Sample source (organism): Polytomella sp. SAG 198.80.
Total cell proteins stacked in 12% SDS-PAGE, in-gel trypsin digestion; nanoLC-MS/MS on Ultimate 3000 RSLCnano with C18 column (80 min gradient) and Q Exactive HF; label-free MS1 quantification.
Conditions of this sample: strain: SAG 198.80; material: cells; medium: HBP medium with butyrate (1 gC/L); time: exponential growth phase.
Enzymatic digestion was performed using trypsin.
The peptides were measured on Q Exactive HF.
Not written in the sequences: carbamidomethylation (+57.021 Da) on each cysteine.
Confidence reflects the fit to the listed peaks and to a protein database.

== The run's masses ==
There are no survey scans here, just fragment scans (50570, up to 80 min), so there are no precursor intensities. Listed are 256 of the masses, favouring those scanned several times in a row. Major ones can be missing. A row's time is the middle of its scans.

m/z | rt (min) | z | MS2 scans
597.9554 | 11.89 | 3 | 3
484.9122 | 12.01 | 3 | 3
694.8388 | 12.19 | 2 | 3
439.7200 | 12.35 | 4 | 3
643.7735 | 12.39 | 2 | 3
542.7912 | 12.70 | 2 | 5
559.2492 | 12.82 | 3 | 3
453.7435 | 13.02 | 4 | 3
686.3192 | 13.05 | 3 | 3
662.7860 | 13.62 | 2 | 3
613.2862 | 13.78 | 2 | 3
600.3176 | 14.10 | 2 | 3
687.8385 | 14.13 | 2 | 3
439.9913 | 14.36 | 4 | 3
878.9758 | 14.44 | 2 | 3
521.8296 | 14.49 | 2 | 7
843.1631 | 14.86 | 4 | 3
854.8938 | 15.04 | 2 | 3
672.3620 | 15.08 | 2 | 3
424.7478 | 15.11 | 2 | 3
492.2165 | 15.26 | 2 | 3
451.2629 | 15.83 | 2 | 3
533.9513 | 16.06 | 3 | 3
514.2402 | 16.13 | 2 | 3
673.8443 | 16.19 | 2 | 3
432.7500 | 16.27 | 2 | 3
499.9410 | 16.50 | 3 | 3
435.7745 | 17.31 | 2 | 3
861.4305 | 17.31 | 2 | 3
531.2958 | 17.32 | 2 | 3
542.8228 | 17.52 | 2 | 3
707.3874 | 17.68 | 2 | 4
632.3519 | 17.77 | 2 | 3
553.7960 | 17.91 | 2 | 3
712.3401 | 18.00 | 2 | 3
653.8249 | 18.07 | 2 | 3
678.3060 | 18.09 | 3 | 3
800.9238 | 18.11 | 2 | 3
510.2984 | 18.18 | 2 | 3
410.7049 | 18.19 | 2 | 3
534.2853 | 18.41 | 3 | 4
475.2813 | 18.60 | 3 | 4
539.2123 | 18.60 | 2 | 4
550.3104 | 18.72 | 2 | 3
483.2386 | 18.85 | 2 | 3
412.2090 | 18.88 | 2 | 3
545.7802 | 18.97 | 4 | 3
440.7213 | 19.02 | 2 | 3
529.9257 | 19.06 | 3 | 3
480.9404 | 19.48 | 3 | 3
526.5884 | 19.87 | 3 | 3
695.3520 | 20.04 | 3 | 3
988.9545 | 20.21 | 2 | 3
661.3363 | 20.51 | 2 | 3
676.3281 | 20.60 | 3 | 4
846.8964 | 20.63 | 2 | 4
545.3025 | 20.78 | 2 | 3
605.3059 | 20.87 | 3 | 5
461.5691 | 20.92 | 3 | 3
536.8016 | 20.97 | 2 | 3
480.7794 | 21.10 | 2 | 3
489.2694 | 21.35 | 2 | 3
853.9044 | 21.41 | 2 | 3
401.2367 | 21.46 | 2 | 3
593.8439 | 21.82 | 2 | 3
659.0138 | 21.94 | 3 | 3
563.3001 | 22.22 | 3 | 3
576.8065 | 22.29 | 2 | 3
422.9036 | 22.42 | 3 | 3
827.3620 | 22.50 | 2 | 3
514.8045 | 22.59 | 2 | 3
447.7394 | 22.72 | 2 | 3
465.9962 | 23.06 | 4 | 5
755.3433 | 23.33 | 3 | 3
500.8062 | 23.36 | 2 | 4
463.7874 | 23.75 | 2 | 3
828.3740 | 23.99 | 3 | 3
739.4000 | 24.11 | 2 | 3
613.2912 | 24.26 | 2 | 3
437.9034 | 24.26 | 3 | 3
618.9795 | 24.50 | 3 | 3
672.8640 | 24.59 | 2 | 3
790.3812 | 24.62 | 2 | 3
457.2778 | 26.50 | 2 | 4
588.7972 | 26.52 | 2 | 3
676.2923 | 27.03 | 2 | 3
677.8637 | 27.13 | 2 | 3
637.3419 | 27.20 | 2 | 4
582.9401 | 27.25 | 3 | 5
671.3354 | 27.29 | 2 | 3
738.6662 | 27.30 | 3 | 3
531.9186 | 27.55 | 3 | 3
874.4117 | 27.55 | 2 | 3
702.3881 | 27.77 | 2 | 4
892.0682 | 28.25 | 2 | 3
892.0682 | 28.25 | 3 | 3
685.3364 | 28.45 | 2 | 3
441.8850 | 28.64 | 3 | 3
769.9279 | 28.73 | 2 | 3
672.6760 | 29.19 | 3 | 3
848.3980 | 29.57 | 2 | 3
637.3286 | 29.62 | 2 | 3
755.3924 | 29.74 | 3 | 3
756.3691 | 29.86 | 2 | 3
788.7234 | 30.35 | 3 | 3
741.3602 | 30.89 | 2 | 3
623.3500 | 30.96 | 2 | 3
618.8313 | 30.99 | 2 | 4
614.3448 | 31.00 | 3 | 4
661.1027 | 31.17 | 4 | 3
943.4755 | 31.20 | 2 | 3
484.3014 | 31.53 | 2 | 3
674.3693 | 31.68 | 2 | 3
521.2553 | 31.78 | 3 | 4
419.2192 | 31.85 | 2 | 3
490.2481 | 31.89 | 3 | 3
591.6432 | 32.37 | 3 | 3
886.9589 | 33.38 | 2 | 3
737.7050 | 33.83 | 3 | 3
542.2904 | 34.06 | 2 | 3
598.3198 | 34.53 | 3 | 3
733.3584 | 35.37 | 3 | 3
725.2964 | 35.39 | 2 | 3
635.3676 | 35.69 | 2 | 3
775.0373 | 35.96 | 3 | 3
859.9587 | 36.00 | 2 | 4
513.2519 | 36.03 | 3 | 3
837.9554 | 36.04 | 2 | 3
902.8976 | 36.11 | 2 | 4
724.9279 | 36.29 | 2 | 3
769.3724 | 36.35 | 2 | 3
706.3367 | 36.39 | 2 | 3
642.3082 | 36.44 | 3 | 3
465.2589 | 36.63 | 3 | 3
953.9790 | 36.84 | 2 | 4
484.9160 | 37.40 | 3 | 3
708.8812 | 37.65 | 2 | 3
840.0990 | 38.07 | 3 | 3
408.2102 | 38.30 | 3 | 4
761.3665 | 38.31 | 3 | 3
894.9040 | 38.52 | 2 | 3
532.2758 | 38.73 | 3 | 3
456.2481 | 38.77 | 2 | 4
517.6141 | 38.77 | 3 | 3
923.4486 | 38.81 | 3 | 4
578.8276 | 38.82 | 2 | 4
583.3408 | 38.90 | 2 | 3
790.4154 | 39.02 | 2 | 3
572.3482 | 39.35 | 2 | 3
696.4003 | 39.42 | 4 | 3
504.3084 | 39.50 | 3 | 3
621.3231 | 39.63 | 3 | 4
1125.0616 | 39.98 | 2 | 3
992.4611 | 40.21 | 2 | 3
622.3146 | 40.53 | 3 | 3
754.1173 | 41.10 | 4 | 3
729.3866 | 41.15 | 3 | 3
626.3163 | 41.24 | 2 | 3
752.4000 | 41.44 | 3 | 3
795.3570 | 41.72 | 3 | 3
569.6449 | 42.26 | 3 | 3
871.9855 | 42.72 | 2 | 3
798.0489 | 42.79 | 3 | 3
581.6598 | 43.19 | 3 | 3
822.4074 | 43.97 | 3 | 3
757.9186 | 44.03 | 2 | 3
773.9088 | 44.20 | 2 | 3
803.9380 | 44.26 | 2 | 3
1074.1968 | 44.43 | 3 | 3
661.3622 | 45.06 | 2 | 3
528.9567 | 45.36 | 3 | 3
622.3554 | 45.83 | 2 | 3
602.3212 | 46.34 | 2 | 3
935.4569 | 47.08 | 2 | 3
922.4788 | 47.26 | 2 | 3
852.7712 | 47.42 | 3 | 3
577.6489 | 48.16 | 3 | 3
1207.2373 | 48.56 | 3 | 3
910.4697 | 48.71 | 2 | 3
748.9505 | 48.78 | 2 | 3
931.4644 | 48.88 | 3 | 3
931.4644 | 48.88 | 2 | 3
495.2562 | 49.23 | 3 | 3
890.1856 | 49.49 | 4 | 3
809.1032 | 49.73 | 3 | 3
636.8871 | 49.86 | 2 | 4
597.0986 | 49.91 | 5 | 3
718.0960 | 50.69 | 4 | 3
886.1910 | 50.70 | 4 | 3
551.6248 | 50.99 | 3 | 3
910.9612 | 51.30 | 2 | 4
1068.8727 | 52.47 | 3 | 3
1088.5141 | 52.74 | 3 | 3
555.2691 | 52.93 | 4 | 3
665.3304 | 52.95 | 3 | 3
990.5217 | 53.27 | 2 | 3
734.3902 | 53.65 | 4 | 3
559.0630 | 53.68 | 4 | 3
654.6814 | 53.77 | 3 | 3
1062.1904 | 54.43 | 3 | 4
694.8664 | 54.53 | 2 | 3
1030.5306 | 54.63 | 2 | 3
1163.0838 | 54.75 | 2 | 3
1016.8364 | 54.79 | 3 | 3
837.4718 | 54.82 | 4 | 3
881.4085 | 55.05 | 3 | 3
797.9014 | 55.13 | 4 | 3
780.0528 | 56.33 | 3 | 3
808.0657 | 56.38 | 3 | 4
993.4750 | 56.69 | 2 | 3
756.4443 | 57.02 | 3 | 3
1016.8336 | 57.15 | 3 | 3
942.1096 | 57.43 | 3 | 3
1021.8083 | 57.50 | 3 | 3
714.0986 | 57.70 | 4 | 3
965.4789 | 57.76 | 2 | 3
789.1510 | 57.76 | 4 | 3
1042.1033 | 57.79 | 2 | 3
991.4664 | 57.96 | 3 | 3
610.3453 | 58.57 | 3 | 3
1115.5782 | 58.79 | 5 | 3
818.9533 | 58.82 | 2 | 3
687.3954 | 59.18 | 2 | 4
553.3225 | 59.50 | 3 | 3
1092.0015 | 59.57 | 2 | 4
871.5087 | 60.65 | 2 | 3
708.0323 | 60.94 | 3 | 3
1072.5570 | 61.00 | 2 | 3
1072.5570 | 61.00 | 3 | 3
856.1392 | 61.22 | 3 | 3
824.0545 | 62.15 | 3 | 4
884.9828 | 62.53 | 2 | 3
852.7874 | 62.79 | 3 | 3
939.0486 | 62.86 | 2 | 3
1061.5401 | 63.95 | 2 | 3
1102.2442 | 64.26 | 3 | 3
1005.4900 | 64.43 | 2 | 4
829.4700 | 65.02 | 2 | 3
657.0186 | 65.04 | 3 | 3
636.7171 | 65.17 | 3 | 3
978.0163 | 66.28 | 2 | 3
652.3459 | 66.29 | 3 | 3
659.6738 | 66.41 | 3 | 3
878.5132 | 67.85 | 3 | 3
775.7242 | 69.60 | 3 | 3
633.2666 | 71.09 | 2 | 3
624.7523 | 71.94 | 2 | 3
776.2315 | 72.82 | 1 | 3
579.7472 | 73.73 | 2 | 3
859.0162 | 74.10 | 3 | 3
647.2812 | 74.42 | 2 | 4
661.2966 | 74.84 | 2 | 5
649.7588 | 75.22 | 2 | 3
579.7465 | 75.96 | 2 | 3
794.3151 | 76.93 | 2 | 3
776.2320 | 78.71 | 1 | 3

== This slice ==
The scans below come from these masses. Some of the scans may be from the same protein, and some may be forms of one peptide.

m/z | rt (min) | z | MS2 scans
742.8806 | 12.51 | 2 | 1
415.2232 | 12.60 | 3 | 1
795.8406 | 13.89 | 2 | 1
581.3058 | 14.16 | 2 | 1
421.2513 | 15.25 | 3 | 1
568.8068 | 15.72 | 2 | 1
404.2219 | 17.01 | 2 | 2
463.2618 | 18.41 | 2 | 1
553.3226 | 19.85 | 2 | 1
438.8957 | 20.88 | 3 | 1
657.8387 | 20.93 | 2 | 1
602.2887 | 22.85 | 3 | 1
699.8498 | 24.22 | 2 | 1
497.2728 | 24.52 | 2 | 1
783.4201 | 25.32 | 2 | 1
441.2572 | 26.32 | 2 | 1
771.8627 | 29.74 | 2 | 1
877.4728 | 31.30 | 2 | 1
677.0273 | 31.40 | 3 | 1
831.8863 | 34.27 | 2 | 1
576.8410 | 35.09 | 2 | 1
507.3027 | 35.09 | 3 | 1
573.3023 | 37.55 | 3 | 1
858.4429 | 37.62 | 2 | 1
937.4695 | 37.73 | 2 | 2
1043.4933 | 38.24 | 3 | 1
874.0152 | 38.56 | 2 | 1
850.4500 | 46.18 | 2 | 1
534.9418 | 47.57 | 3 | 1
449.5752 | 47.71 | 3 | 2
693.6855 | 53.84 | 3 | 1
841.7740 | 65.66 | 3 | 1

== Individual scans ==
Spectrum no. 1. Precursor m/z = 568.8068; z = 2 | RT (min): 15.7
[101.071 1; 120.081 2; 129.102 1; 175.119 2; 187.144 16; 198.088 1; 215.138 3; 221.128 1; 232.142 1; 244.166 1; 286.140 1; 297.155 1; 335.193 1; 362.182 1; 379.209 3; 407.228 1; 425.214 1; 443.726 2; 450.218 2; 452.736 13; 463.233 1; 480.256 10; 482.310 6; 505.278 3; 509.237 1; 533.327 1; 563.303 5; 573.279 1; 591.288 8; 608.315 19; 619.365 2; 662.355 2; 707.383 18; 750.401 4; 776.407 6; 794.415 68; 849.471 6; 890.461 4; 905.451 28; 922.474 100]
Candidate: TIQSVQTFGR [0.99]
From: Small ribosomal subunit protein uS9c (PPAR00522_LOCUS15566, A0A6U0XC29, Polytomella parva)
Peak labels: 922.474 = y8, 794.415 = y7, 905.451 = y8-NH3, 608.315 = y5, 707.383 = y6, 187.144 = a2, 452.736 = y8-H2O++, 480.256 = y4, 591.288 = y5-NH3, 776.407 = y7-H2O, 379.209 = y3, 215.138 = b2, 120.081 = imm F, 175.119 = y1, 101.071 = imm Q, 232.142 = y2, 362.182 = y3-NH3, 463.233 = y4-NH3

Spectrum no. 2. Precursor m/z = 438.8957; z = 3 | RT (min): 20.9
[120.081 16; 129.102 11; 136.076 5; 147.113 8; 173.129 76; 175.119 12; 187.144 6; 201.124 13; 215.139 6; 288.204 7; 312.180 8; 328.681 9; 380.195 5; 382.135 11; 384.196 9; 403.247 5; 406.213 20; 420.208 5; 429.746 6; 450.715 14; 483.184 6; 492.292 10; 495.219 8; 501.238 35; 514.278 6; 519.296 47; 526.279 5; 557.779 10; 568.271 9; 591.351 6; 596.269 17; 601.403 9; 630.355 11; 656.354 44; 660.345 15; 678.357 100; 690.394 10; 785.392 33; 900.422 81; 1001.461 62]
Candidate: SILTDEHLCVK [0.99]
From: NADH:ubiquinone reductase (non-electrogenic) (PPAR00522_LOCUS18715, A0A7S0YPJ5, Polytomella parva)
Peak labels: 900.422 = y7, 173.129 = a2, 1001.461 = y8, 519.296 = y4, 656.354 = y5, 501.238 = y8++, 785.392 = y6, 406.213 = y3, 450.715 = y7++, 201.124 = b2, 129.102 = y1-H2O, 382.135 = DEH internal, 557.779 = y9++, 384.196 = y6-H2O++, 328.681 = y5++, 495.219 = DEHL internal, 147.113 = y1, 187.144 = LT-CO internal, 483.184 = TDEH internal, 215.139 = LT internal, 380.195 = EHL internal

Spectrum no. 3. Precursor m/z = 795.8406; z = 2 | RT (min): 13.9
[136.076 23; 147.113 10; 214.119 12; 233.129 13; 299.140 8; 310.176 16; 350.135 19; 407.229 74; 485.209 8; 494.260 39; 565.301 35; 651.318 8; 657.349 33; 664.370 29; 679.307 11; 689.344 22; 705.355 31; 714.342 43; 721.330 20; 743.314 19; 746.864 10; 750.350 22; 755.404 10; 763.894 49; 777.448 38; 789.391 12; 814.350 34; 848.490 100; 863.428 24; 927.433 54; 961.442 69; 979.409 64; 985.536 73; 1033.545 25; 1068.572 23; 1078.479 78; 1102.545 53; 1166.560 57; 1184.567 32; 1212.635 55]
Candidate: ADYYVEECNNVSK [0.90]
From: Mitochondrial outer membrane transport complex Sam37/metaxin N-terminal domain-containing protein (PPAR00522_LOCUS10786, A0A7S0YDQ1, Polytomella parva)
Peak labels: 1078.479 = y9, 979.409 = y8, 136.076 = imm Y, 721.330 = y6, 350.135 = b3, 147.113 = y1

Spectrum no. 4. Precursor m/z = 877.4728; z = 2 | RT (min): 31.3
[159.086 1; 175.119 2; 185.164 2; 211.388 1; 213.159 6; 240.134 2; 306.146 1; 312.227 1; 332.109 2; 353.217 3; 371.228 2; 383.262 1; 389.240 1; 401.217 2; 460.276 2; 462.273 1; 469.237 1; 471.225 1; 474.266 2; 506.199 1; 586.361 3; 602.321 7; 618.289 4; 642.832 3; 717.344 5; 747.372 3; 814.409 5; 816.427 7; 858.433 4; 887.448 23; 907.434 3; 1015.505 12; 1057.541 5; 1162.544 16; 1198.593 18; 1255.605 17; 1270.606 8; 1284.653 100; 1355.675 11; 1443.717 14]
Candidate: VLVSAPSNVAVDQLADR [0.99]
From: Upf1 domain-containing protein (PPAR00522_LOCUS6496, A0A7S0YDA7, Polytomella parva)
Peak labels: 1284.653 = y12, 887.448 = y8, 1355.675 = y13, 816.427 = y7, 602.321 = y5, 213.159 = b2, 717.344 = y6, 642.832 = y12++, 175.119 = y1, 185.164 = a2, 371.228 = LVSA internal, 474.266 = y4, 469.237 = PSNVA internal, 312.227 = b3

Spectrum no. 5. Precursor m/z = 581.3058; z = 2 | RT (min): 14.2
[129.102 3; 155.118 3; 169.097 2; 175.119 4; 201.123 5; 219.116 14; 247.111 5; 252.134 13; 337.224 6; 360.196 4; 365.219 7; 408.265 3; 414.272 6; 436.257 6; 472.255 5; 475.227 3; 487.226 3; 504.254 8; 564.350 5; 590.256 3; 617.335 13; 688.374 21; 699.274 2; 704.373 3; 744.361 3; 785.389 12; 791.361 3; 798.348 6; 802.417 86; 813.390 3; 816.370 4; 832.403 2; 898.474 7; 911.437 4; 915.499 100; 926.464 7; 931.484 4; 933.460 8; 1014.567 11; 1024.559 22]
Candidate: M[Oxidation]VINALNSGAR [0.99]
From: malate synthase (PPAR00522_LOCUS13351, A0A7S0V1W2, Polytomella parva)
Peak labels: 915.499 = y9, 802.417 = y8, 688.374 = y7, 219.116 = a2, 617.335 = y6, 785.389 = y8-NH3, 1014.567 = y10, 504.254 = y5, 898.474 = y9-NH3, 247.111 = b2, 360.196 = b3, 175.119 = y1, 487.226 = y5-NH3

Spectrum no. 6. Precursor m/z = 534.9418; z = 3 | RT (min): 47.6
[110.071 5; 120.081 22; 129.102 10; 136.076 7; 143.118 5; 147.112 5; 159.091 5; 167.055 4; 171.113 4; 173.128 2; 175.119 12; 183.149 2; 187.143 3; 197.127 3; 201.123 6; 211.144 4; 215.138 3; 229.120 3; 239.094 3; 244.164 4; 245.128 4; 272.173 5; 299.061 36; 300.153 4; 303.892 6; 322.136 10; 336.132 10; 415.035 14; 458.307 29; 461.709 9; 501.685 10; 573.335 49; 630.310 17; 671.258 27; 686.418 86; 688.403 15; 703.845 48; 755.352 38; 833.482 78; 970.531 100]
Candidate: VPFCEHFLDALVR [0.99]
From: Nudix hydrolase domain-containing protein (PPAR00522_LOCUS17826, A0A7S0VFH7, Polytomella parva)
Peak labels: 970.531 = y8, 686.418 = y6, 833.482 = y7, 573.335 = y5, 703.845 = y11++, 458.307 = y4, 671.258 = PFCEH internal, 120.081 = imm F, 630.310 = y10++, 175.119 = y1, 110.071 = imm H, 300.153 = LDA internal, 245.128 = PF internal, 197.127 = b2

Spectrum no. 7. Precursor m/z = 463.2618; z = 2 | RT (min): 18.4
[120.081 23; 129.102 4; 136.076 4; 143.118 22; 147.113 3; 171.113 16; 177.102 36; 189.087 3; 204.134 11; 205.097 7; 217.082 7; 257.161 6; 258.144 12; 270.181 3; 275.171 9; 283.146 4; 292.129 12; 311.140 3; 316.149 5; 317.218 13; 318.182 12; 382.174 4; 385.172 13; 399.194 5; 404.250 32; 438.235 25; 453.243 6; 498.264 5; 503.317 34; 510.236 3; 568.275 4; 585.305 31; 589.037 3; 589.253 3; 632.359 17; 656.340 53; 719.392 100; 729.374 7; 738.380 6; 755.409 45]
Candidate: AVVAFYQK [0.99]
From: Small ribosomal subunit protein uS9c (PPAR00522_LOCUS15566, A0A6U0XC29, Polytomella parva)
Peak labels: 656.340 = y5, 755.409 = y6, 585.305 = y4, 438.235 = y3, 120.081 = imm F, 143.118 = a2, 171.113 = b2, 318.182 = VAF internal, 258.144 = y2-NH3, 275.171 = y2, 738.380 = y6-NH3, 257.161 = y2-H2O, 568.275 = y4-NH3, 382.174 = AFY internal, 283.146 = FY-CO internal, 129.102 = y1-H2O, 136.076 = imm Y, 270.181 = b3, 147.113 = y1, 311.140 = FY internal, 510.236 = AFYQ internal
Probably mixed in: GFSEVSLGK, 2+, precursor 462.25. Ions: 204.134 = y2, 205.097 = b2, 292.129 = b3, 317.218 = y3, 404.250 = y4, 503.317 = y5, 632.359 = y6, 719.392 = y7

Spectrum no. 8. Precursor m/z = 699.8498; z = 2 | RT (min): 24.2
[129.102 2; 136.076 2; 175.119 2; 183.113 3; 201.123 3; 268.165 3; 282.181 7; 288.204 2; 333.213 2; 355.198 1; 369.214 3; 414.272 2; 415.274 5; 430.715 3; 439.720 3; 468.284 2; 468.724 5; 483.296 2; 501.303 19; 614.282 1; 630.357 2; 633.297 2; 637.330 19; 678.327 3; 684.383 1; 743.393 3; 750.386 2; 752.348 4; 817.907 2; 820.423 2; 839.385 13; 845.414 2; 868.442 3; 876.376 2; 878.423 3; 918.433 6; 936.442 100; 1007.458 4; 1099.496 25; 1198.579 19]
Candidate: VTVYPSDYGLER [0.99]
From: ESF1 RRM domain-containing protein (PPAR00522_LOCUS10389, A0A7S0YFU7, Polytomella parva)
Peak labels: 936.442 = y8, 1099.496 = y9, 1198.579 = y10, 637.330 = y5, 839.385 = y7, 282.181 = b3-H2O, 918.433 = y8-H2O, 468.724 = y8++, 752.348 = y6, 183.113 = b2-H2O, 201.123 = b2, 175.119 = y1, 136.076 = imm Y

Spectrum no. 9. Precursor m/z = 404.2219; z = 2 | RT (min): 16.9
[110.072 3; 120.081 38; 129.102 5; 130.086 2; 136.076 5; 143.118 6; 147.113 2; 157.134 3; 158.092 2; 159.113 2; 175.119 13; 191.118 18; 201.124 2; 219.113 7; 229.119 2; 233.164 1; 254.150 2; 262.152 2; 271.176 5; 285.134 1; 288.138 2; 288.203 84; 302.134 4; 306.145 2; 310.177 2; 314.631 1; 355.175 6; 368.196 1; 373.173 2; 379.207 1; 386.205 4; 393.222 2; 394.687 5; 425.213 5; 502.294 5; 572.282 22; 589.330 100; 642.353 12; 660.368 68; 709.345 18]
Candidate: FASVDIR [0.98]
From: Small ribosomal subunit protein uS9c (PPAR00522_LOCUS15566, A0A6U0XC29, Polytomella parva)
Peak labels: 589.330 = y5, 288.203 = y2, 660.368 = y6, 120.081 = imm F, 191.118 = a2, 175.119 = y1, 642.353 = y6-H2O, 219.113 = b2, 502.294 = y4, 271.176 = y2-NH3, 386.205 = y3-NH3, 302.134 = SVD internal, 158.092 = y1-NH3, 201.124 = DI-CO internal, 288.138 = b3-H2O, 306.145 = b3, 373.173 = ASVD internal, 229.119 = DI internal

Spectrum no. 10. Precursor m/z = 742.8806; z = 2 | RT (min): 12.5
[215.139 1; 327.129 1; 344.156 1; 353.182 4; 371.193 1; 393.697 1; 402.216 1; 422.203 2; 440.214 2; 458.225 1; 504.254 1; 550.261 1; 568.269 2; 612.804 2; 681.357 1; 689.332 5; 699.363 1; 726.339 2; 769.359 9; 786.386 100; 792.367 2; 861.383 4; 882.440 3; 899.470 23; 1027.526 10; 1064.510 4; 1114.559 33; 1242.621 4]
Candidate: ELQSQLPGQNNTR [0.90]
From: NADH:ubiquinone reductase (non-electrogenic) (PPAR00522_LOCUS18715, A0A7S0YPJ5, Polytomella parva)
Peak labels: 786.386 = y7, 1114.559 = y10, 899.470 = y8, 1027.526 = y9, 769.359 = y7-NH3, 689.332 = y6, 353.182 = b3-H2O, 1242.621 = y11, 882.440 = y8-NH3, 440.214 = b4-H2O, 612.804 = y11-H2O++, 568.269 = b5-H2O, 393.697 = y7++, 458.225 = b4, 699.363 = b6, 371.193 = b3, 504.254 = y4, 681.357 = b6-H2O, 344.156 = QSQ internal, 215.139 = a2

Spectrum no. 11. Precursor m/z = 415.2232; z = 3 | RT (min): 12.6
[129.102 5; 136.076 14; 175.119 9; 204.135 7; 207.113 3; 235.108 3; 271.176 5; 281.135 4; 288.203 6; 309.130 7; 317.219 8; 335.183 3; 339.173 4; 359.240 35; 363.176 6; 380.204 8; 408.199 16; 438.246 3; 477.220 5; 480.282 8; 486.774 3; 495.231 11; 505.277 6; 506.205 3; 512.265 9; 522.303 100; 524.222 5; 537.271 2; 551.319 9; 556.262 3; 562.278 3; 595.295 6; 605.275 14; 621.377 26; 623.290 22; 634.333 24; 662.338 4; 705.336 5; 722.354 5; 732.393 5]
Candidate: GGGHVSQVYALR [0.99]
From: Small ribosomal subunit protein uS9c (PPAR00522_LOCUS15566, A0A6U0XC29, Polytomella parva)
Peak labels: 522.303 = y4, 359.240 = y3, 621.377 = y5, 623.290 = b7, 408.199 = b5, 605.275 = b7-H2O, 136.076 = imm Y, 495.231 = b6, 175.119 = y1, 380.204 = a5, 309.130 = b4, 595.295 = a7, 505.277 = y4-NH3, 288.203 = y2, 722.354 = b8, 477.220 = b6-H2O, 271.176 = y2-NH3, 705.336 = b8-NH3, 281.135 = a4, 235.108 = YA internal, 207.113 = YA-CO internal

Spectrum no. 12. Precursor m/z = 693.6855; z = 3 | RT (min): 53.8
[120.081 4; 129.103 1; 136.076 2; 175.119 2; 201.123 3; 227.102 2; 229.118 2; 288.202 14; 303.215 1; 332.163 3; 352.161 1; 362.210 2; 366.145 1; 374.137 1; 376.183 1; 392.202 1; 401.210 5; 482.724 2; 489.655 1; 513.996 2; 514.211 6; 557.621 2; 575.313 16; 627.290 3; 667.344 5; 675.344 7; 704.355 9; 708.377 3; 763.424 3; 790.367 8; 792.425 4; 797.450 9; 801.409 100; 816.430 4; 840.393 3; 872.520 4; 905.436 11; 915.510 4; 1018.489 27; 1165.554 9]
Candidate: DLDNGKLFDFLPETADIR [0.90]
From: malate synthase (PPAR00522_LOCUS13351, A0A7S0V1W2, Polytomella parva)
Peak labels: 801.409 = y7, 1018.489 = b9, 575.313 = y5, 288.202 = y2, 704.355 = y6, 1165.554 = b10, 514.211 = PETAD internal, 401.210 = y7++, 120.081 = imm F, 201.123 = a2, 175.119 = y1, 227.102 = PE internal, 229.118 = b2, 392.202 = y7-H2O++

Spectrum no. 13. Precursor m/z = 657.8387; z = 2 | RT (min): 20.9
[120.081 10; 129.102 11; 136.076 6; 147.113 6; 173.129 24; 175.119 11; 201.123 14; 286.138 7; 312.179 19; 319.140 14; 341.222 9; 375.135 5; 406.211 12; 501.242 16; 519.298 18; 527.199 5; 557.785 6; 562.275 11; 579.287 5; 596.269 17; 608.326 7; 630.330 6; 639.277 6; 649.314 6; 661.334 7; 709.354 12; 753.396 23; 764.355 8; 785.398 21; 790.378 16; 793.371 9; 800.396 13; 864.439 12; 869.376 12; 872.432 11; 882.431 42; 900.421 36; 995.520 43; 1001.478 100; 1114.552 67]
Same neutral mass as scan 2, in a different charge state and at about the same time. The peaks in common include that scan's y1, y3, y4, y6, y7, y8, y8++ and y9++.
Candidate: SILTDEHLCVK [0.99]
From: NADH:ubiquinone reductase (non-electrogenic) (PPAR00522_LOCUS18715, A0A7S0YPJ5, Polytomella parva)
Peak labels: 1001.478 = y8, 1114.552 = y9, 882.431 = y7-H2O, 900.421 = y7, 173.129 = a2, 785.398 = y6, 519.298 = y4, 501.242 = y8++, 201.123 = b2, 406.211 = y3, 129.102 = y1-H2O, 147.113 = y1, 649.314 = precursor-NH3++, 557.785 = y9++

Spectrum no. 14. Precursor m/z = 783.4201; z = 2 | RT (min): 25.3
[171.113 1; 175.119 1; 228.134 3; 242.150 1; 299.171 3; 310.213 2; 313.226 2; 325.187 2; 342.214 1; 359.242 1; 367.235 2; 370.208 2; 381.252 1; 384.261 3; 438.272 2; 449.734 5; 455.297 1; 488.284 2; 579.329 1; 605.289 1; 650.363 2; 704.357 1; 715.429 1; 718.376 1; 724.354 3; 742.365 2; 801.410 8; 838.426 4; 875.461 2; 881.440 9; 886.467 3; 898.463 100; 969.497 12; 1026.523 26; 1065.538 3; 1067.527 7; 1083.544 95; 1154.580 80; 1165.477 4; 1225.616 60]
Candidate: GLGLAAGGAPPSEEALR [0.99]
From: malate synthase (PPAR00522_LOCUS13351, A0A7S0V1W2, Polytomella parva)
Peak labels: 898.463 = y8, 1083.544 = y11, 1154.580 = y12, 1225.616 = y13, 1026.523 = y10, 969.497 = y9, 881.440 = y8-NH3, 801.410 = y7, 449.734 = y8++, 1065.538 = y11-H2O, 228.134 = b3, 650.363 = b9-H2O, 488.284 = y4, 579.329 = b8-H2O, 242.150 = GLA internal, 342.214 = y3-NH3, 704.357 = y6, 359.242 = y3, 175.119 = y1, 171.113 = b2

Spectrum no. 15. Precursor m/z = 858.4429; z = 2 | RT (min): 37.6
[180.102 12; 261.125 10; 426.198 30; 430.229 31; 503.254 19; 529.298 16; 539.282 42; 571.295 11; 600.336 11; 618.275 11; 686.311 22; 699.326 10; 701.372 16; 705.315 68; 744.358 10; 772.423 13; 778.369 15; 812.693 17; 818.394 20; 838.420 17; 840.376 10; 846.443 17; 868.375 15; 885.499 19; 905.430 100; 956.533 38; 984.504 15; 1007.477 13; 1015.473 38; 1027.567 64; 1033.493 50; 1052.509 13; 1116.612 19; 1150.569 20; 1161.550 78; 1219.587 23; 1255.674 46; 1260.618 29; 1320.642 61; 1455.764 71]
Candidate: LM[Oxidation]AEEVAALATAVGPEK [0.99]
From: malate synthase (PPAR00522_LOCUS13351, A0A7S0V1W2, Polytomella parva)
Peak labels: 1455.764 = y15, 1027.567 = y11, 1255.674 = y13, 956.533 = y10, 430.229 = y4, 885.499 = y9, 529.298 = y5, 701.372 = y7, 772.423 = y8, 600.336 = y6, 261.125 = b2

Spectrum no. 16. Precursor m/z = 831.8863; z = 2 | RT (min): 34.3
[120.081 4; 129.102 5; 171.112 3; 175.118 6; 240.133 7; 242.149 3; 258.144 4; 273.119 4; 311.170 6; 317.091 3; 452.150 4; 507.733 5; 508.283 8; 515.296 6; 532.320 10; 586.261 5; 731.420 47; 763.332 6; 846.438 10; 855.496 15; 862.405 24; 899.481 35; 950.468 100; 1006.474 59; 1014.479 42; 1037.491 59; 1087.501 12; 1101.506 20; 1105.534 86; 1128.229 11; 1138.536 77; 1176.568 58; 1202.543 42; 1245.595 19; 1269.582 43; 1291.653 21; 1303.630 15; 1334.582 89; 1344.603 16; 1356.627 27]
Candidate: AAVSMTSPFM[Oxidation]DAYVR with an M+1 precursor [0.90]
From: malate synthase (PPAR00522_LOCUS13351, A0A7S0V1W2, Polytomella parva)
Peak labels: 950.468 = y8-CH4SO, 1269.582 = y11-CH4SO, 1202.543 = y10, 1014.479 = y8, 1356.627 = y12-CH4SO, 1101.506 = y9, 508.283 = y4, 175.118 = y1, 311.170 = b4-H2O, 507.733 = y8++, 120.081 = imm F, 242.149 = b3

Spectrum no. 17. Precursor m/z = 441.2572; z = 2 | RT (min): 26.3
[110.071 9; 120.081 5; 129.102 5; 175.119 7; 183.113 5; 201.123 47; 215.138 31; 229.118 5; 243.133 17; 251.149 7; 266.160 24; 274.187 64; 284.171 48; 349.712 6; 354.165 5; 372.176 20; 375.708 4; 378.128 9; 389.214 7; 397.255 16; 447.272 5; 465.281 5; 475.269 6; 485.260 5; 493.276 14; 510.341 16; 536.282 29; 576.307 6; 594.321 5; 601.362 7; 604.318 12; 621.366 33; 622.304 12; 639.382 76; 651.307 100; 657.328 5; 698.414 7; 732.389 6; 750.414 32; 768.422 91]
Candidate: IEEHLLK [0.25] / IEELHLK [0.10]
These differ by one swap of neighbours.
From: DNA-directed RNA polymerase III subunit (PPAR00522_LOCUS17112, A0A7S0YMP8, Polytomella parva), if the peptide is right
Peak labels (first sequence): 768.422 = y6, 639.382 = y5, 621.366 = y5-H2O, 750.414 = y6-H2O, 215.138 = a2, 372.176 = b3, 243.133 = b2, 510.341 = y4, 493.276 = EHLL internal, 110.071 = imm H, 251.149 = HL internal, 354.165 = b3-H2O, 129.102 = y1-H2O, 375.708 = y6-H2O++

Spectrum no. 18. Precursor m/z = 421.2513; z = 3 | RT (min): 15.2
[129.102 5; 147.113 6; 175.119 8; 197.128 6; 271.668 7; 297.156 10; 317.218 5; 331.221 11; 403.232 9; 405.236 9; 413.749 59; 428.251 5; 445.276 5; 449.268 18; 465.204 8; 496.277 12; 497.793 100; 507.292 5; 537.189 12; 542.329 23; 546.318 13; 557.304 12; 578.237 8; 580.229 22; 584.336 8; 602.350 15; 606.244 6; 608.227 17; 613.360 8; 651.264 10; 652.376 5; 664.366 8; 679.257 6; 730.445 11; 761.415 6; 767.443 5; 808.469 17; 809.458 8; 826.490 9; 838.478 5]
Candidate: VAPPAPGLIDRR [0.99]
From: malate synthase (PPAR00522_LOCUS13351, A0A7S0V1W2, Polytomella parva)
Peak labels: 497.793 = y9++, 413.749 = y7++, 449.268 = y8++, 546.318 = y10++, 496.277 = PGLID internal, 331.221 = y2, 405.236 = y7-NH3++, 826.490 = y7, 809.458 = y7-NH3, 175.119 = y1, 652.376 = PGLIDR internal

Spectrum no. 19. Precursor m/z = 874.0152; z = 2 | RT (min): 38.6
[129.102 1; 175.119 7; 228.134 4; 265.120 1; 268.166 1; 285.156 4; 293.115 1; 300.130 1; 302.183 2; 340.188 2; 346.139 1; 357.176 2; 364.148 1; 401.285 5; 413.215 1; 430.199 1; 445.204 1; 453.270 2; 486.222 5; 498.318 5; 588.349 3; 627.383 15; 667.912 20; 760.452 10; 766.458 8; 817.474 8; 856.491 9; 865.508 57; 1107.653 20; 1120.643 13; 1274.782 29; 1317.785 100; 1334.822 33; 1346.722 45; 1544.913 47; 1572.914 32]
Candidate: LNGQPLELVRPELLR [0.99]
From: Small ribosomal subunit protein uS9c (PPAR00522_LOCUS15566, A0A6U0XC29, Polytomella parva)
Peak labels: 1317.785 = y11-NH3, 865.508 = precursor-NH3++, 1544.913 = a14, 1334.822 = y11, 1572.914 = b14, 1107.653 = y9-NH3, 667.912 = y11++, 627.383 = y5, 1120.643 = b10, 760.452 = y13++, 766.458 = y6-NH3, 817.474 = y14++, 175.119 = y1, 401.285 = y3, 498.318 = y8++, 285.156 = b3, 228.134 = b2, 340.188 = PLE internal, 453.270 = PLEL internal, 413.215 = b4, 300.130 = NGQ internal

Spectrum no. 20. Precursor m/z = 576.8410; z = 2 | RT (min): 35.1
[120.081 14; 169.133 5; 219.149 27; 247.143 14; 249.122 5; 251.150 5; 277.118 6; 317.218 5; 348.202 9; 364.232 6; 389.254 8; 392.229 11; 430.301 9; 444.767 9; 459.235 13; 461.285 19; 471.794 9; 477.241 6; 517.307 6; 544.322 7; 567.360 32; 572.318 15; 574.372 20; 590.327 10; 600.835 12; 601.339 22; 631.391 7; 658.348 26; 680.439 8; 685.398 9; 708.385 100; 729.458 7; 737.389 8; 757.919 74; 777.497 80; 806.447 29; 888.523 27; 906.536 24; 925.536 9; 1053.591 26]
Candidate: VFEPIHLLGK [0.99]
From: Small ribosomal subunit protein uS9c (PPAR00522_LOCUS15566, A0A6U0XC29, Polytomella parva)
Peak labels: 777.497 = y7, 567.360 = y5, 888.523 = y8-H2O, 219.149 = a2, 906.536 = y8, 574.372 = PIHLL internal, 461.285 = PIHL internal, 247.143 = b2, 120.081 = imm F, 348.202 = PIH internal, 430.301 = y4, 444.767 = y8-H2O++, 389.254 = y7++, 680.439 = y6, 631.391 = PIHLLG internal, 477.241 = EPIH internal, 364.232 = IHL internal, 317.218 = y3

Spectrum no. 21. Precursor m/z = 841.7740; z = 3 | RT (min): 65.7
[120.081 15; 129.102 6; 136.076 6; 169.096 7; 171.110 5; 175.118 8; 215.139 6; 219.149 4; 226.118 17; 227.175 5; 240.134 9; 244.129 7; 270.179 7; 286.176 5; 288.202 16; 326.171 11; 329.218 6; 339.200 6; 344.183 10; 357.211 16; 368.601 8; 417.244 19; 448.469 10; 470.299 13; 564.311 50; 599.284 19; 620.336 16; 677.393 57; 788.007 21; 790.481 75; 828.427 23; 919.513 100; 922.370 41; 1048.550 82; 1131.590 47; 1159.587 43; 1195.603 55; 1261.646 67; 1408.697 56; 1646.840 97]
Candidate: ATALIETLPAAFEM[Oxidation]EEILFELR [0.99]
From: malate synthase (PPAR00522_LOCUS13351, A0A7S0V1W2, Polytomella parva)
Peak labels: 919.513 = y7, 1646.840 = y14-CH4SO, 1048.550 = y8, 790.481 = y6, 677.393 = y5, 1195.603 = y9, 564.311 = y4, 1131.590 = y19-H2O++, 417.244 = y3, 226.118 = b3-H2O, 288.202 = y2, 357.211 = b4, 120.081 = imm F, 470.299 = b5, 326.171 = IET-H2O internal, 344.183 = IET internal, 240.134 = PAA internal, 175.118 = y1, 244.129 = b3, 169.096 = PA internal, 329.218 = a4, 339.200 = y5++, 215.139 = TL internal, 286.176 = TAL internal, 227.175 = LI internal

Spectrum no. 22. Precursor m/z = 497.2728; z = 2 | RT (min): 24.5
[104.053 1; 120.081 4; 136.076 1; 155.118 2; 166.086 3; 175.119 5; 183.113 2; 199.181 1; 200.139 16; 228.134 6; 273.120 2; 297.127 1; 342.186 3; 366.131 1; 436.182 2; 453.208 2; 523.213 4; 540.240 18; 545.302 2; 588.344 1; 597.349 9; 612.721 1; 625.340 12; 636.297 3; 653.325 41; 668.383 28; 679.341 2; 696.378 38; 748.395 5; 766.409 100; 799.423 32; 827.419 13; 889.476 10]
Candidate: NILLSYDR [0.99]
From: Small ribosomal subunit protein uS9c (PPAR00522_LOCUS15566, A0A6U0XC29, Polytomella parva)
Peak labels: 766.409 = y6, 653.325 = y5, 540.240 = y4, 200.139 = a2, 228.134 = b2, 748.395 = y6-H2O, 175.119 = y1, 523.213 = y4-NH3, 636.297 = y5-NH3, 436.182 = y3-NH3, 273.120 = y2-NH3, 453.208 = y3, 136.076 = imm Y, 366.131 = SYD internal
Probably mixed in: ANRPSVAMF, 2+, precursor 496.75. Ions: 166.086 = y1, 297.127 = y2, 342.186 = b3, 625.340 = b6, 696.378 = b7, 827.419 = b8

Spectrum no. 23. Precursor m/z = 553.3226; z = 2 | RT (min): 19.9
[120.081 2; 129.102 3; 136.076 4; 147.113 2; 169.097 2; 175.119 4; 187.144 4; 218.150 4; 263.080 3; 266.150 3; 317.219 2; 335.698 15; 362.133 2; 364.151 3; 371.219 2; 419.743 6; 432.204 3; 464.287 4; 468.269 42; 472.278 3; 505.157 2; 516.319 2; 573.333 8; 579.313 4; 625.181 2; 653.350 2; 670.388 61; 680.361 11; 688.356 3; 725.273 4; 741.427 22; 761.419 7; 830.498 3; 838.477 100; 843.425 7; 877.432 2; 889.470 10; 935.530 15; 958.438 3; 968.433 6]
Relative to scan 18, the neutral mass is about 156.10 Da lighter. Shared peaks include scan 18's y1. Shifted by that mass, divided by the ion's charge: scan 18's y7 to 670.388 (y6 here), y7++ to 335.698 (y6++ here), y8++ to 371.219 (y7++ here), y9++ to 419.743 (y8++ here), y10++ to 468.269 (y9++ here).
Candidate: VAPPAPGLIDR [0.99]
From: malate synthase (PPAR00522_LOCUS13351, A0A7S0V1W2, Polytomella parva)
Peak labels: 838.477 = y8, 670.388 = y6, 468.269 = y9++, 741.427 = y7, 935.530 = y9, 335.698 = y6++, 573.333 = y5, 419.743 = y8++, 175.119 = y1, 266.150 = APP internal, 371.219 = y7++, 169.097 = AP internal, 516.319 = y4

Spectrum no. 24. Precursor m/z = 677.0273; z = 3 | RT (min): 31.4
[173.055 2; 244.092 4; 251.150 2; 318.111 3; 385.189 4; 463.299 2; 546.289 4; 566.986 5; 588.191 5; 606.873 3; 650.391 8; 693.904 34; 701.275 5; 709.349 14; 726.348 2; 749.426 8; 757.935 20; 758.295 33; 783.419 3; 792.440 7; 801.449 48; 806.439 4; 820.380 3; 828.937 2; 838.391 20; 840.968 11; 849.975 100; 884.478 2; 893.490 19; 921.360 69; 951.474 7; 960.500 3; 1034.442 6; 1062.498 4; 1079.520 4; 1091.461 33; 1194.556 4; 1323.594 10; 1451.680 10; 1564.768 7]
Candidate: DGASPSQSSSSLATLIVRPR [0.90]
From: malate synthase (PPAR00522_LOCUS13351, A0A7S0V1W2, Polytomella parva)
Peak labels: 849.975 = y16++, 801.449 = y15++, 693.904 = y13++, 757.935 = y14++, 893.490 = y17++, 840.968 = y16-H2O++, 650.391 = y12++, 749.426 = y14-NH3++, 792.440 = y15-H2O++, 244.092 = b3, 606.873 = y11++, 884.478 = y17-H2O++, 463.299 = y8++, 173.055 = b2

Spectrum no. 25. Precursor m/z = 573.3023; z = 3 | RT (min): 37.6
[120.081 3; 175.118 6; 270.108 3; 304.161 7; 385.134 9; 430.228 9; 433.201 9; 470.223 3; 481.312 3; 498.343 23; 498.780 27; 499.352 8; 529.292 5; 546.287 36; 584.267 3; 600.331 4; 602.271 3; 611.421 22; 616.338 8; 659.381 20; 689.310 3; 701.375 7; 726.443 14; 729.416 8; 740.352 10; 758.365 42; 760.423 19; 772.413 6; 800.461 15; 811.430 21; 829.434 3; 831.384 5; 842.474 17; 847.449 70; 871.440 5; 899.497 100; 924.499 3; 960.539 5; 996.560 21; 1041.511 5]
Candidate: LM[Oxidation]AEEVAALATAVGPEK with an M+2 precursor [0.90]
From: malate synthase (PPAR00522_LOCUS13351, A0A7S0V1W2, Polytomella parva)
Peak labels: 430.228 = y4, 701.375 = y7, 772.413 = y8, 529.292 = y5, 831.384 = b8, 600.331 = y6, 689.310 = b6

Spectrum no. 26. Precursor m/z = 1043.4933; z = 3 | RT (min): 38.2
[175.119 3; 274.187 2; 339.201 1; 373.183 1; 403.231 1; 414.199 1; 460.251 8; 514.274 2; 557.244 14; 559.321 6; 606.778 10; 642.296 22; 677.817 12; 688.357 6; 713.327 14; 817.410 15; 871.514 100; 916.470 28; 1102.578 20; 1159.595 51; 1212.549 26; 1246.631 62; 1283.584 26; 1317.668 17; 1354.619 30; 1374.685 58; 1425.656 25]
Candidate: DTRPQEGEEAVAAAAEEGASGSVVEEVGEVR [0.99]
From: 26S proteasome regulatory subunit RPN2 C-terminal domain-containing protein (PPAR00522_LOCUS11, A0A7S0Y936, Polytomella parva)
Peak labels: 1246.631 = y12, 1374.685 = y14, 1159.595 = y11, 1354.619 = b13, 916.470 = y8, 1212.549 = b11, 1283.584 = b12, 1425.656 = b14, 642.296 = b12++, 1102.578 = y10, 1317.668 = y13, 817.410 = y7, 557.244 = b10++, 713.327 = b14++, 677.817 = b13++, 606.778 = b11++, 460.251 = y4, 559.321 = y5, 688.357 = y6, 175.119 = y1, 274.187 = y2, 403.231 = y3, 373.183 = b3

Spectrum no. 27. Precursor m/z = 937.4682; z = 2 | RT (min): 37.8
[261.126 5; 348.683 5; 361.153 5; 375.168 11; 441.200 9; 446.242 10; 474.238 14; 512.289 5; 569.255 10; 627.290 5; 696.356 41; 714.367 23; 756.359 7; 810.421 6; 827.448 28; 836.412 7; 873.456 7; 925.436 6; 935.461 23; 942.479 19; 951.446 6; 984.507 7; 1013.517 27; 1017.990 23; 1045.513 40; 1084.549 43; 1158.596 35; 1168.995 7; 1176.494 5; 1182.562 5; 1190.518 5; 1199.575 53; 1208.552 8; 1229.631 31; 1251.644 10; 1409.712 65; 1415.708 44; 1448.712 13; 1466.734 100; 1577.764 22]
Candidate: GSGGSIWALGDASTIEQPK [0.90]
From: NADH:ubiquinone reductase (non-electrogenic) (PPAR00522_LOCUS18715, A0A7S0YPJ5, Polytomella parva)
Peak labels: 1415.708 = y13, 1045.513 = y10, 1158.596 = y11, 1229.631 = y12, 873.456 = y8, 627.290 = b7-H2O

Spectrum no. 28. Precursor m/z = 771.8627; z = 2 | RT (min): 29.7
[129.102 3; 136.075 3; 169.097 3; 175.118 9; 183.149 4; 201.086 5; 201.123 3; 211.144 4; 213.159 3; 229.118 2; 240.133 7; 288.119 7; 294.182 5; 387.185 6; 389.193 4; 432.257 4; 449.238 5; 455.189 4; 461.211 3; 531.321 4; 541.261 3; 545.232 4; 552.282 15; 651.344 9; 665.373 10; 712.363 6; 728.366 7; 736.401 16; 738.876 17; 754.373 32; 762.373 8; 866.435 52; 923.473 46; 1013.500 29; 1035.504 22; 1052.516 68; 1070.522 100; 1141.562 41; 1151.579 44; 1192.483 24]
Candidate: EASNAGFSQSLFER [0.99]
From: Upf1 domain-containing protein (PPAR00522_LOCUS6496, A0A7S0YDA7, Polytomella parva)
Peak labels: 1070.522 = y9, 1052.516 = y9-H2O, 866.435 = y7, 1141.562 = y10, 1013.500 = y8, 651.344 = y5, 175.118 = y1, 762.373 = y6-NH3, 288.119 = b3, 201.086 = b2, 455.189 = b5-H2O, 201.123 = SL internal

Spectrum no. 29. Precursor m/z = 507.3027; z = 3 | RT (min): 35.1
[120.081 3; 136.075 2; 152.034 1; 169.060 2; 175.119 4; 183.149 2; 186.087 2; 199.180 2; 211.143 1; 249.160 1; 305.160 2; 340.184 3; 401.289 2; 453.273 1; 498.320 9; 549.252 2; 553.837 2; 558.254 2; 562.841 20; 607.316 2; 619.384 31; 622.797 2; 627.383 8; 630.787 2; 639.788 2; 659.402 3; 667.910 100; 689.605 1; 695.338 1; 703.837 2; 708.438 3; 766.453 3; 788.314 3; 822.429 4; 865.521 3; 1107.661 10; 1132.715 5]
Against scan 19, the neutral mass is about 227.13 Da lighter. Recurring here: that scan's y1, y3, y5, y8++ and y11++. Shifted by that mass: scan 19's b4 to 186.087 (b2 here).
Candidate: GQPLELVRPELLR [0.99]
From: Small ribosomal subunit protein uS9c (PPAR00522_LOCUS15566, A0A6U0XC29, Polytomella parva)
Peak labels: 667.910 = y11++, 619.384 = y10++, 562.841 = y9++, 498.320 = y8++, 627.383 = y5, 175.119 = y1, 865.521 = y7-NH3, 766.453 = y6-NH3, 708.438 = PLELVR internal, 659.402 = y11-NH3++, 340.184 = PLE internal, 183.149 = PL-CO internal, 401.289 = y3, 169.060 = b2-NH3, 186.087 = b2, 553.837 = y9-H2O++, 211.143 = PL internal, 453.273 = PLEL internal

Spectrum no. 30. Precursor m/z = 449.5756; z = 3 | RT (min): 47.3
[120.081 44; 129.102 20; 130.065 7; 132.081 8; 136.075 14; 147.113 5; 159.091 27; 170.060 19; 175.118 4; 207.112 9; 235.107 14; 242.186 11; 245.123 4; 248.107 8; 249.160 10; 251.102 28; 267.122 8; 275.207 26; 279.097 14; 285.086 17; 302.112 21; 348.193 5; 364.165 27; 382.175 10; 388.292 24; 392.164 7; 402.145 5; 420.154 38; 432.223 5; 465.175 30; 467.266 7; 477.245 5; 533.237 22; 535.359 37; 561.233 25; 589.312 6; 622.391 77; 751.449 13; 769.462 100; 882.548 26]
Candidate: WDYIFSFIKK [0.99]
From: malate synthase (PPAR00522_LOCUS13351, A0A7S0V1W2, Polytomella parva)
Peak labels: 769.462 = y6, 622.391 = y5, 120.081 = imm F, 535.359 = y4, 465.175 = b3, 251.102 = DY-CO internal, 364.165 = FSF-H2O internal, 159.091 = imm W, 275.207 = y2, 882.548 = y7, 388.292 = y3, 302.112 = b2, 129.102 = y1-H2O, 235.107 = FS internal, 136.075 = imm Y, 279.097 = DY internal, 751.449 = y6-H2O, 242.186 = IK internal, 382.175 = FSF internal, 207.112 = FS-CO internal, 147.113 = y1, 348.193 = IFS internal

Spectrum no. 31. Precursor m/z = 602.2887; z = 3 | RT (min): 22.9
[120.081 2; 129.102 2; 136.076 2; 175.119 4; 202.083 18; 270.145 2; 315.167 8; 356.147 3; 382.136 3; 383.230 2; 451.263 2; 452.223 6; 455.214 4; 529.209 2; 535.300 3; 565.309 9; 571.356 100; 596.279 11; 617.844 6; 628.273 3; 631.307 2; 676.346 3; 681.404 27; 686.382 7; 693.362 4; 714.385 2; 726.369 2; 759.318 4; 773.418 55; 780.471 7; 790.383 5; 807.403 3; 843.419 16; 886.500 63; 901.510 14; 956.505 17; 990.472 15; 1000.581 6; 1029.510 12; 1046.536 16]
Candidate: VFDEHMPAANQLYNR [0.99]
From: malate synthase (PPAR00522_LOCUS13351, A0A7S0V1W2, Polytomella parva)
Peak labels: 1046.536 = y9, 1029.510 = y9-NH3, 596.279 = precursor-H2O+++, 565.309 = y4, 452.223 = y3, 790.383 = y6-NH3, 693.362 = y5, 175.119 = y1, 759.318 = b6, 676.346 = y5-NH3, 807.403 = y6, 628.273 = b5, 120.081 = imm F, 136.076 = imm Y

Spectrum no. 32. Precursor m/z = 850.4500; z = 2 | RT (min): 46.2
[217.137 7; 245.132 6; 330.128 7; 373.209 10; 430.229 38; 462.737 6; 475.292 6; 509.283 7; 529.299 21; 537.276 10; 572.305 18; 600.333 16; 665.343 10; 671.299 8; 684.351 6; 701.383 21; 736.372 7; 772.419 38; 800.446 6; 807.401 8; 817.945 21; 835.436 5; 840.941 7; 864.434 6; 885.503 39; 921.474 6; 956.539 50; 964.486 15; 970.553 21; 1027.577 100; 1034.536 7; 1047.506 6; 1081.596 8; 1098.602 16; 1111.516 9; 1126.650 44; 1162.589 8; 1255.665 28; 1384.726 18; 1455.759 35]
Against scan 15, the neutral mass is about 15.99 Da lighter. Shared peaks include that scan's y5, y6, y7, y8, y9, y10, y11 and y15. Moved by the same mass: that scan's b2 to 245.132.
Candidate: LMAEEVAALATAVGPEK [0.99]
From: malate synthase (PPAR00522_LOCUS13351, A0A7S0V1W2, Polytomella parva)
Peak labels: 1027.577 = y11, 956.539 = y10, 1126.650 = y12, 885.503 = y9, 772.419 = y8, 430.229 = y4, 1455.759 = y15, 701.383 = y7, 529.299 = y5, 1384.726 = y14, 600.333 = y6, 373.209 = y3, 330.128 = AEE internal, 217.137 = a2, 245.132 = b2, 684.351 = y7-NH3

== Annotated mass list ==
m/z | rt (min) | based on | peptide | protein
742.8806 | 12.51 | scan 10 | ELQSQLPGQNNTR | NADH:ubiquinone reductase (non-electrogenic) (A0A7S0YPJ5)
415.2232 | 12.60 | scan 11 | GGGHVSQVYALR | Small ribosomal subunit protein uS9c (A0A6U0XC29)
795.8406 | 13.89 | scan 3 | ADYYVEECNNVSK | Mitochondrial outer membrane transport complex Sam37/metaxin N-terminal domain-containing protein (A0A7S0YDQ1)
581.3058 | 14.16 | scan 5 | M[Oxidation]VINALNSGAR | malate synthase (A0A7S0V1W2)
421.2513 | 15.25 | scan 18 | VAPPAPGLIDRR | malate synthase (A0A7S0V1W2)
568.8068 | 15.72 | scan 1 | TIQSVQTFGR | Small ribosomal subunit protein uS9c (A0A6U0XC29)
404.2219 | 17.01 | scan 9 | FASVDIR | Small ribosomal subunit protein uS9c (A0A6U0XC29)
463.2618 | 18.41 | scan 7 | AVVAFYQK | Small ribosomal subunit protein uS9c (A0A6U0XC29)
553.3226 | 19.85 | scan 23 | VAPPAPGLIDR | malate synthase (A0A7S0V1W2)
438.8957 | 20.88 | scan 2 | SILTDEHLCVK | NADH:ubiquinone reductase (non-electrogenic) (A0A7S0YPJ5)
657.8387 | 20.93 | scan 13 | SILTDEHLCVK | NADH:ubiquinone reductase (non-electrogenic) (A0A7S0YPJ5)
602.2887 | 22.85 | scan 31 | VFDEHMPAANQLYNR | malate synthase (A0A7S0V1W2)
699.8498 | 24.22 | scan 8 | VTVYPSDYGLER | ESF1 RRM domain-containing protein (A0A7S0YFU7)
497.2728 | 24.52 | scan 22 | NILLSYDR | Small ribosomal subunit protein uS9c (A0A6U0XC29)
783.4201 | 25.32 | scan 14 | GLGLAAGGAPPSEEALR | malate synthase (A0A7S0V1W2)
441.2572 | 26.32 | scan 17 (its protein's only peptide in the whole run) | IEEHLLK (only a guess) | DNA-directed RNA polymerase III subunit (A0A7S0YMP8), if the peptide is right (rests on one peptide)
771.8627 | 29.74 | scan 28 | EASNAGFSQSLFER | Upf1 domain-containing protein (A0A7S0YDA7)
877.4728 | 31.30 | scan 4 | VLVSAPSNVAVDQLADR | Upf1 domain-containing protein (A0A7S0YDA7)
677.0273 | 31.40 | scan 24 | DGASPSQSSSSLATLIVRPR | malate synthase (A0A7S0V1W2)
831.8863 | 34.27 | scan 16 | AAVSMTSPFM[Oxidation]DAYVR with an M+1 precursor | malate synthase (A0A7S0V1W2)
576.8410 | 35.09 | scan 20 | VFEPIHLLGK | Small ribosomal subunit protein uS9c (A0A6U0XC29)
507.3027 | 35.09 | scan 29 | GQPLELVRPELLR | Small ribosomal subunit protein uS9c (A0A6U0XC29)
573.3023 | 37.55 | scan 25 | LM[Oxidation]AEEVAALATAVGPEK with an M+2 precursor | malate synthase (A0A7S0V1W2)
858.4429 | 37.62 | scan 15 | LM[Oxidation]AEEVAALATAVGPEK | malate synthase (A0A7S0V1W2)
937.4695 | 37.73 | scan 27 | GSGGSIWALGDASTIEQPK | NADH:ubiquinone reductase (non-electrogenic) (A0A7S0YPJ5)
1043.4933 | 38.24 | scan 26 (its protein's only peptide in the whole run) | DTRPQEGEEAVAAAAEEGASGSVVEEVGEVR | 26S proteasome regulatory subunit RPN2 C-terminal domain-containing protein (A0A7S0Y936) (rests on one peptide)
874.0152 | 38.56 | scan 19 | LNGQPLELVRPELLR | Small ribosomal subunit protein uS9c (A0A6U0XC29)
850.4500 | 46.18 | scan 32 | LMAEEVAALATAVGPEK | malate synthase (A0A7S0V1W2)
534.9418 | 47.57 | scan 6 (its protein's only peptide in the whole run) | VPFCEHFLDALVR | Nudix hydrolase domain-containing protein (A0A7S0VFH7) (rests on one peptide)
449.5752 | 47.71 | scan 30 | WDYIFSFIKK | malate synthase (A0A7S0V1W2)
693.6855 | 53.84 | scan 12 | DLDNGKLFDFLPETADIR | malate synthase (A0A7S0V1W2)
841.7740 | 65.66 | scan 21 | ATALIETLPAAFEM[Oxidation]EEILFELR | malate synthase (A0A7S0V1W2)

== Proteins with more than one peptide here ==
- Scans 1, 7, 9, 11, 19, 20, 22 and 29: 8 peptides of Small ribosomal subunit protein uS9c (PPAR00522_LOCUS15566, A0A6U0XC29, Polytomella parva). These scans cover residues 7-16, 35-49, 52-61, 64-70, 75-86, 92-99 and 111-118 of its 147 residues.
- Scans 2, 10, 13 and 27: 3 peptides of NADH:ubiquinone reductase (non-electrogenic) (PPAR00522_LOCUS18715, A0A7S0YPJ5, Polytomella parva). These scans cover residues 373-415 of its 610 residues.
- Scans 4 and 28: 2 peptides of Upf1 domain-containing protein (PPAR00522_LOCUS6496, A0A7S0YDA7, Polytomella parva). These scans cover residues 555-571 and 714-727 of its 1252 residues.
- Scans 5, 12, 14, 15, 16, 18, 21, 23, 24, 25, 30, 31 and 32: 11 peptides of malate synthase (PPAR00522_LOCUS13351, A0A7S0V1W2, Polytomella parva). These scans cover residues 52-69, 76-87, 98-108, 169-188, 265-286, 297-306, 319-333, 399-413, 429-445 and 508-524 of its 562 residues.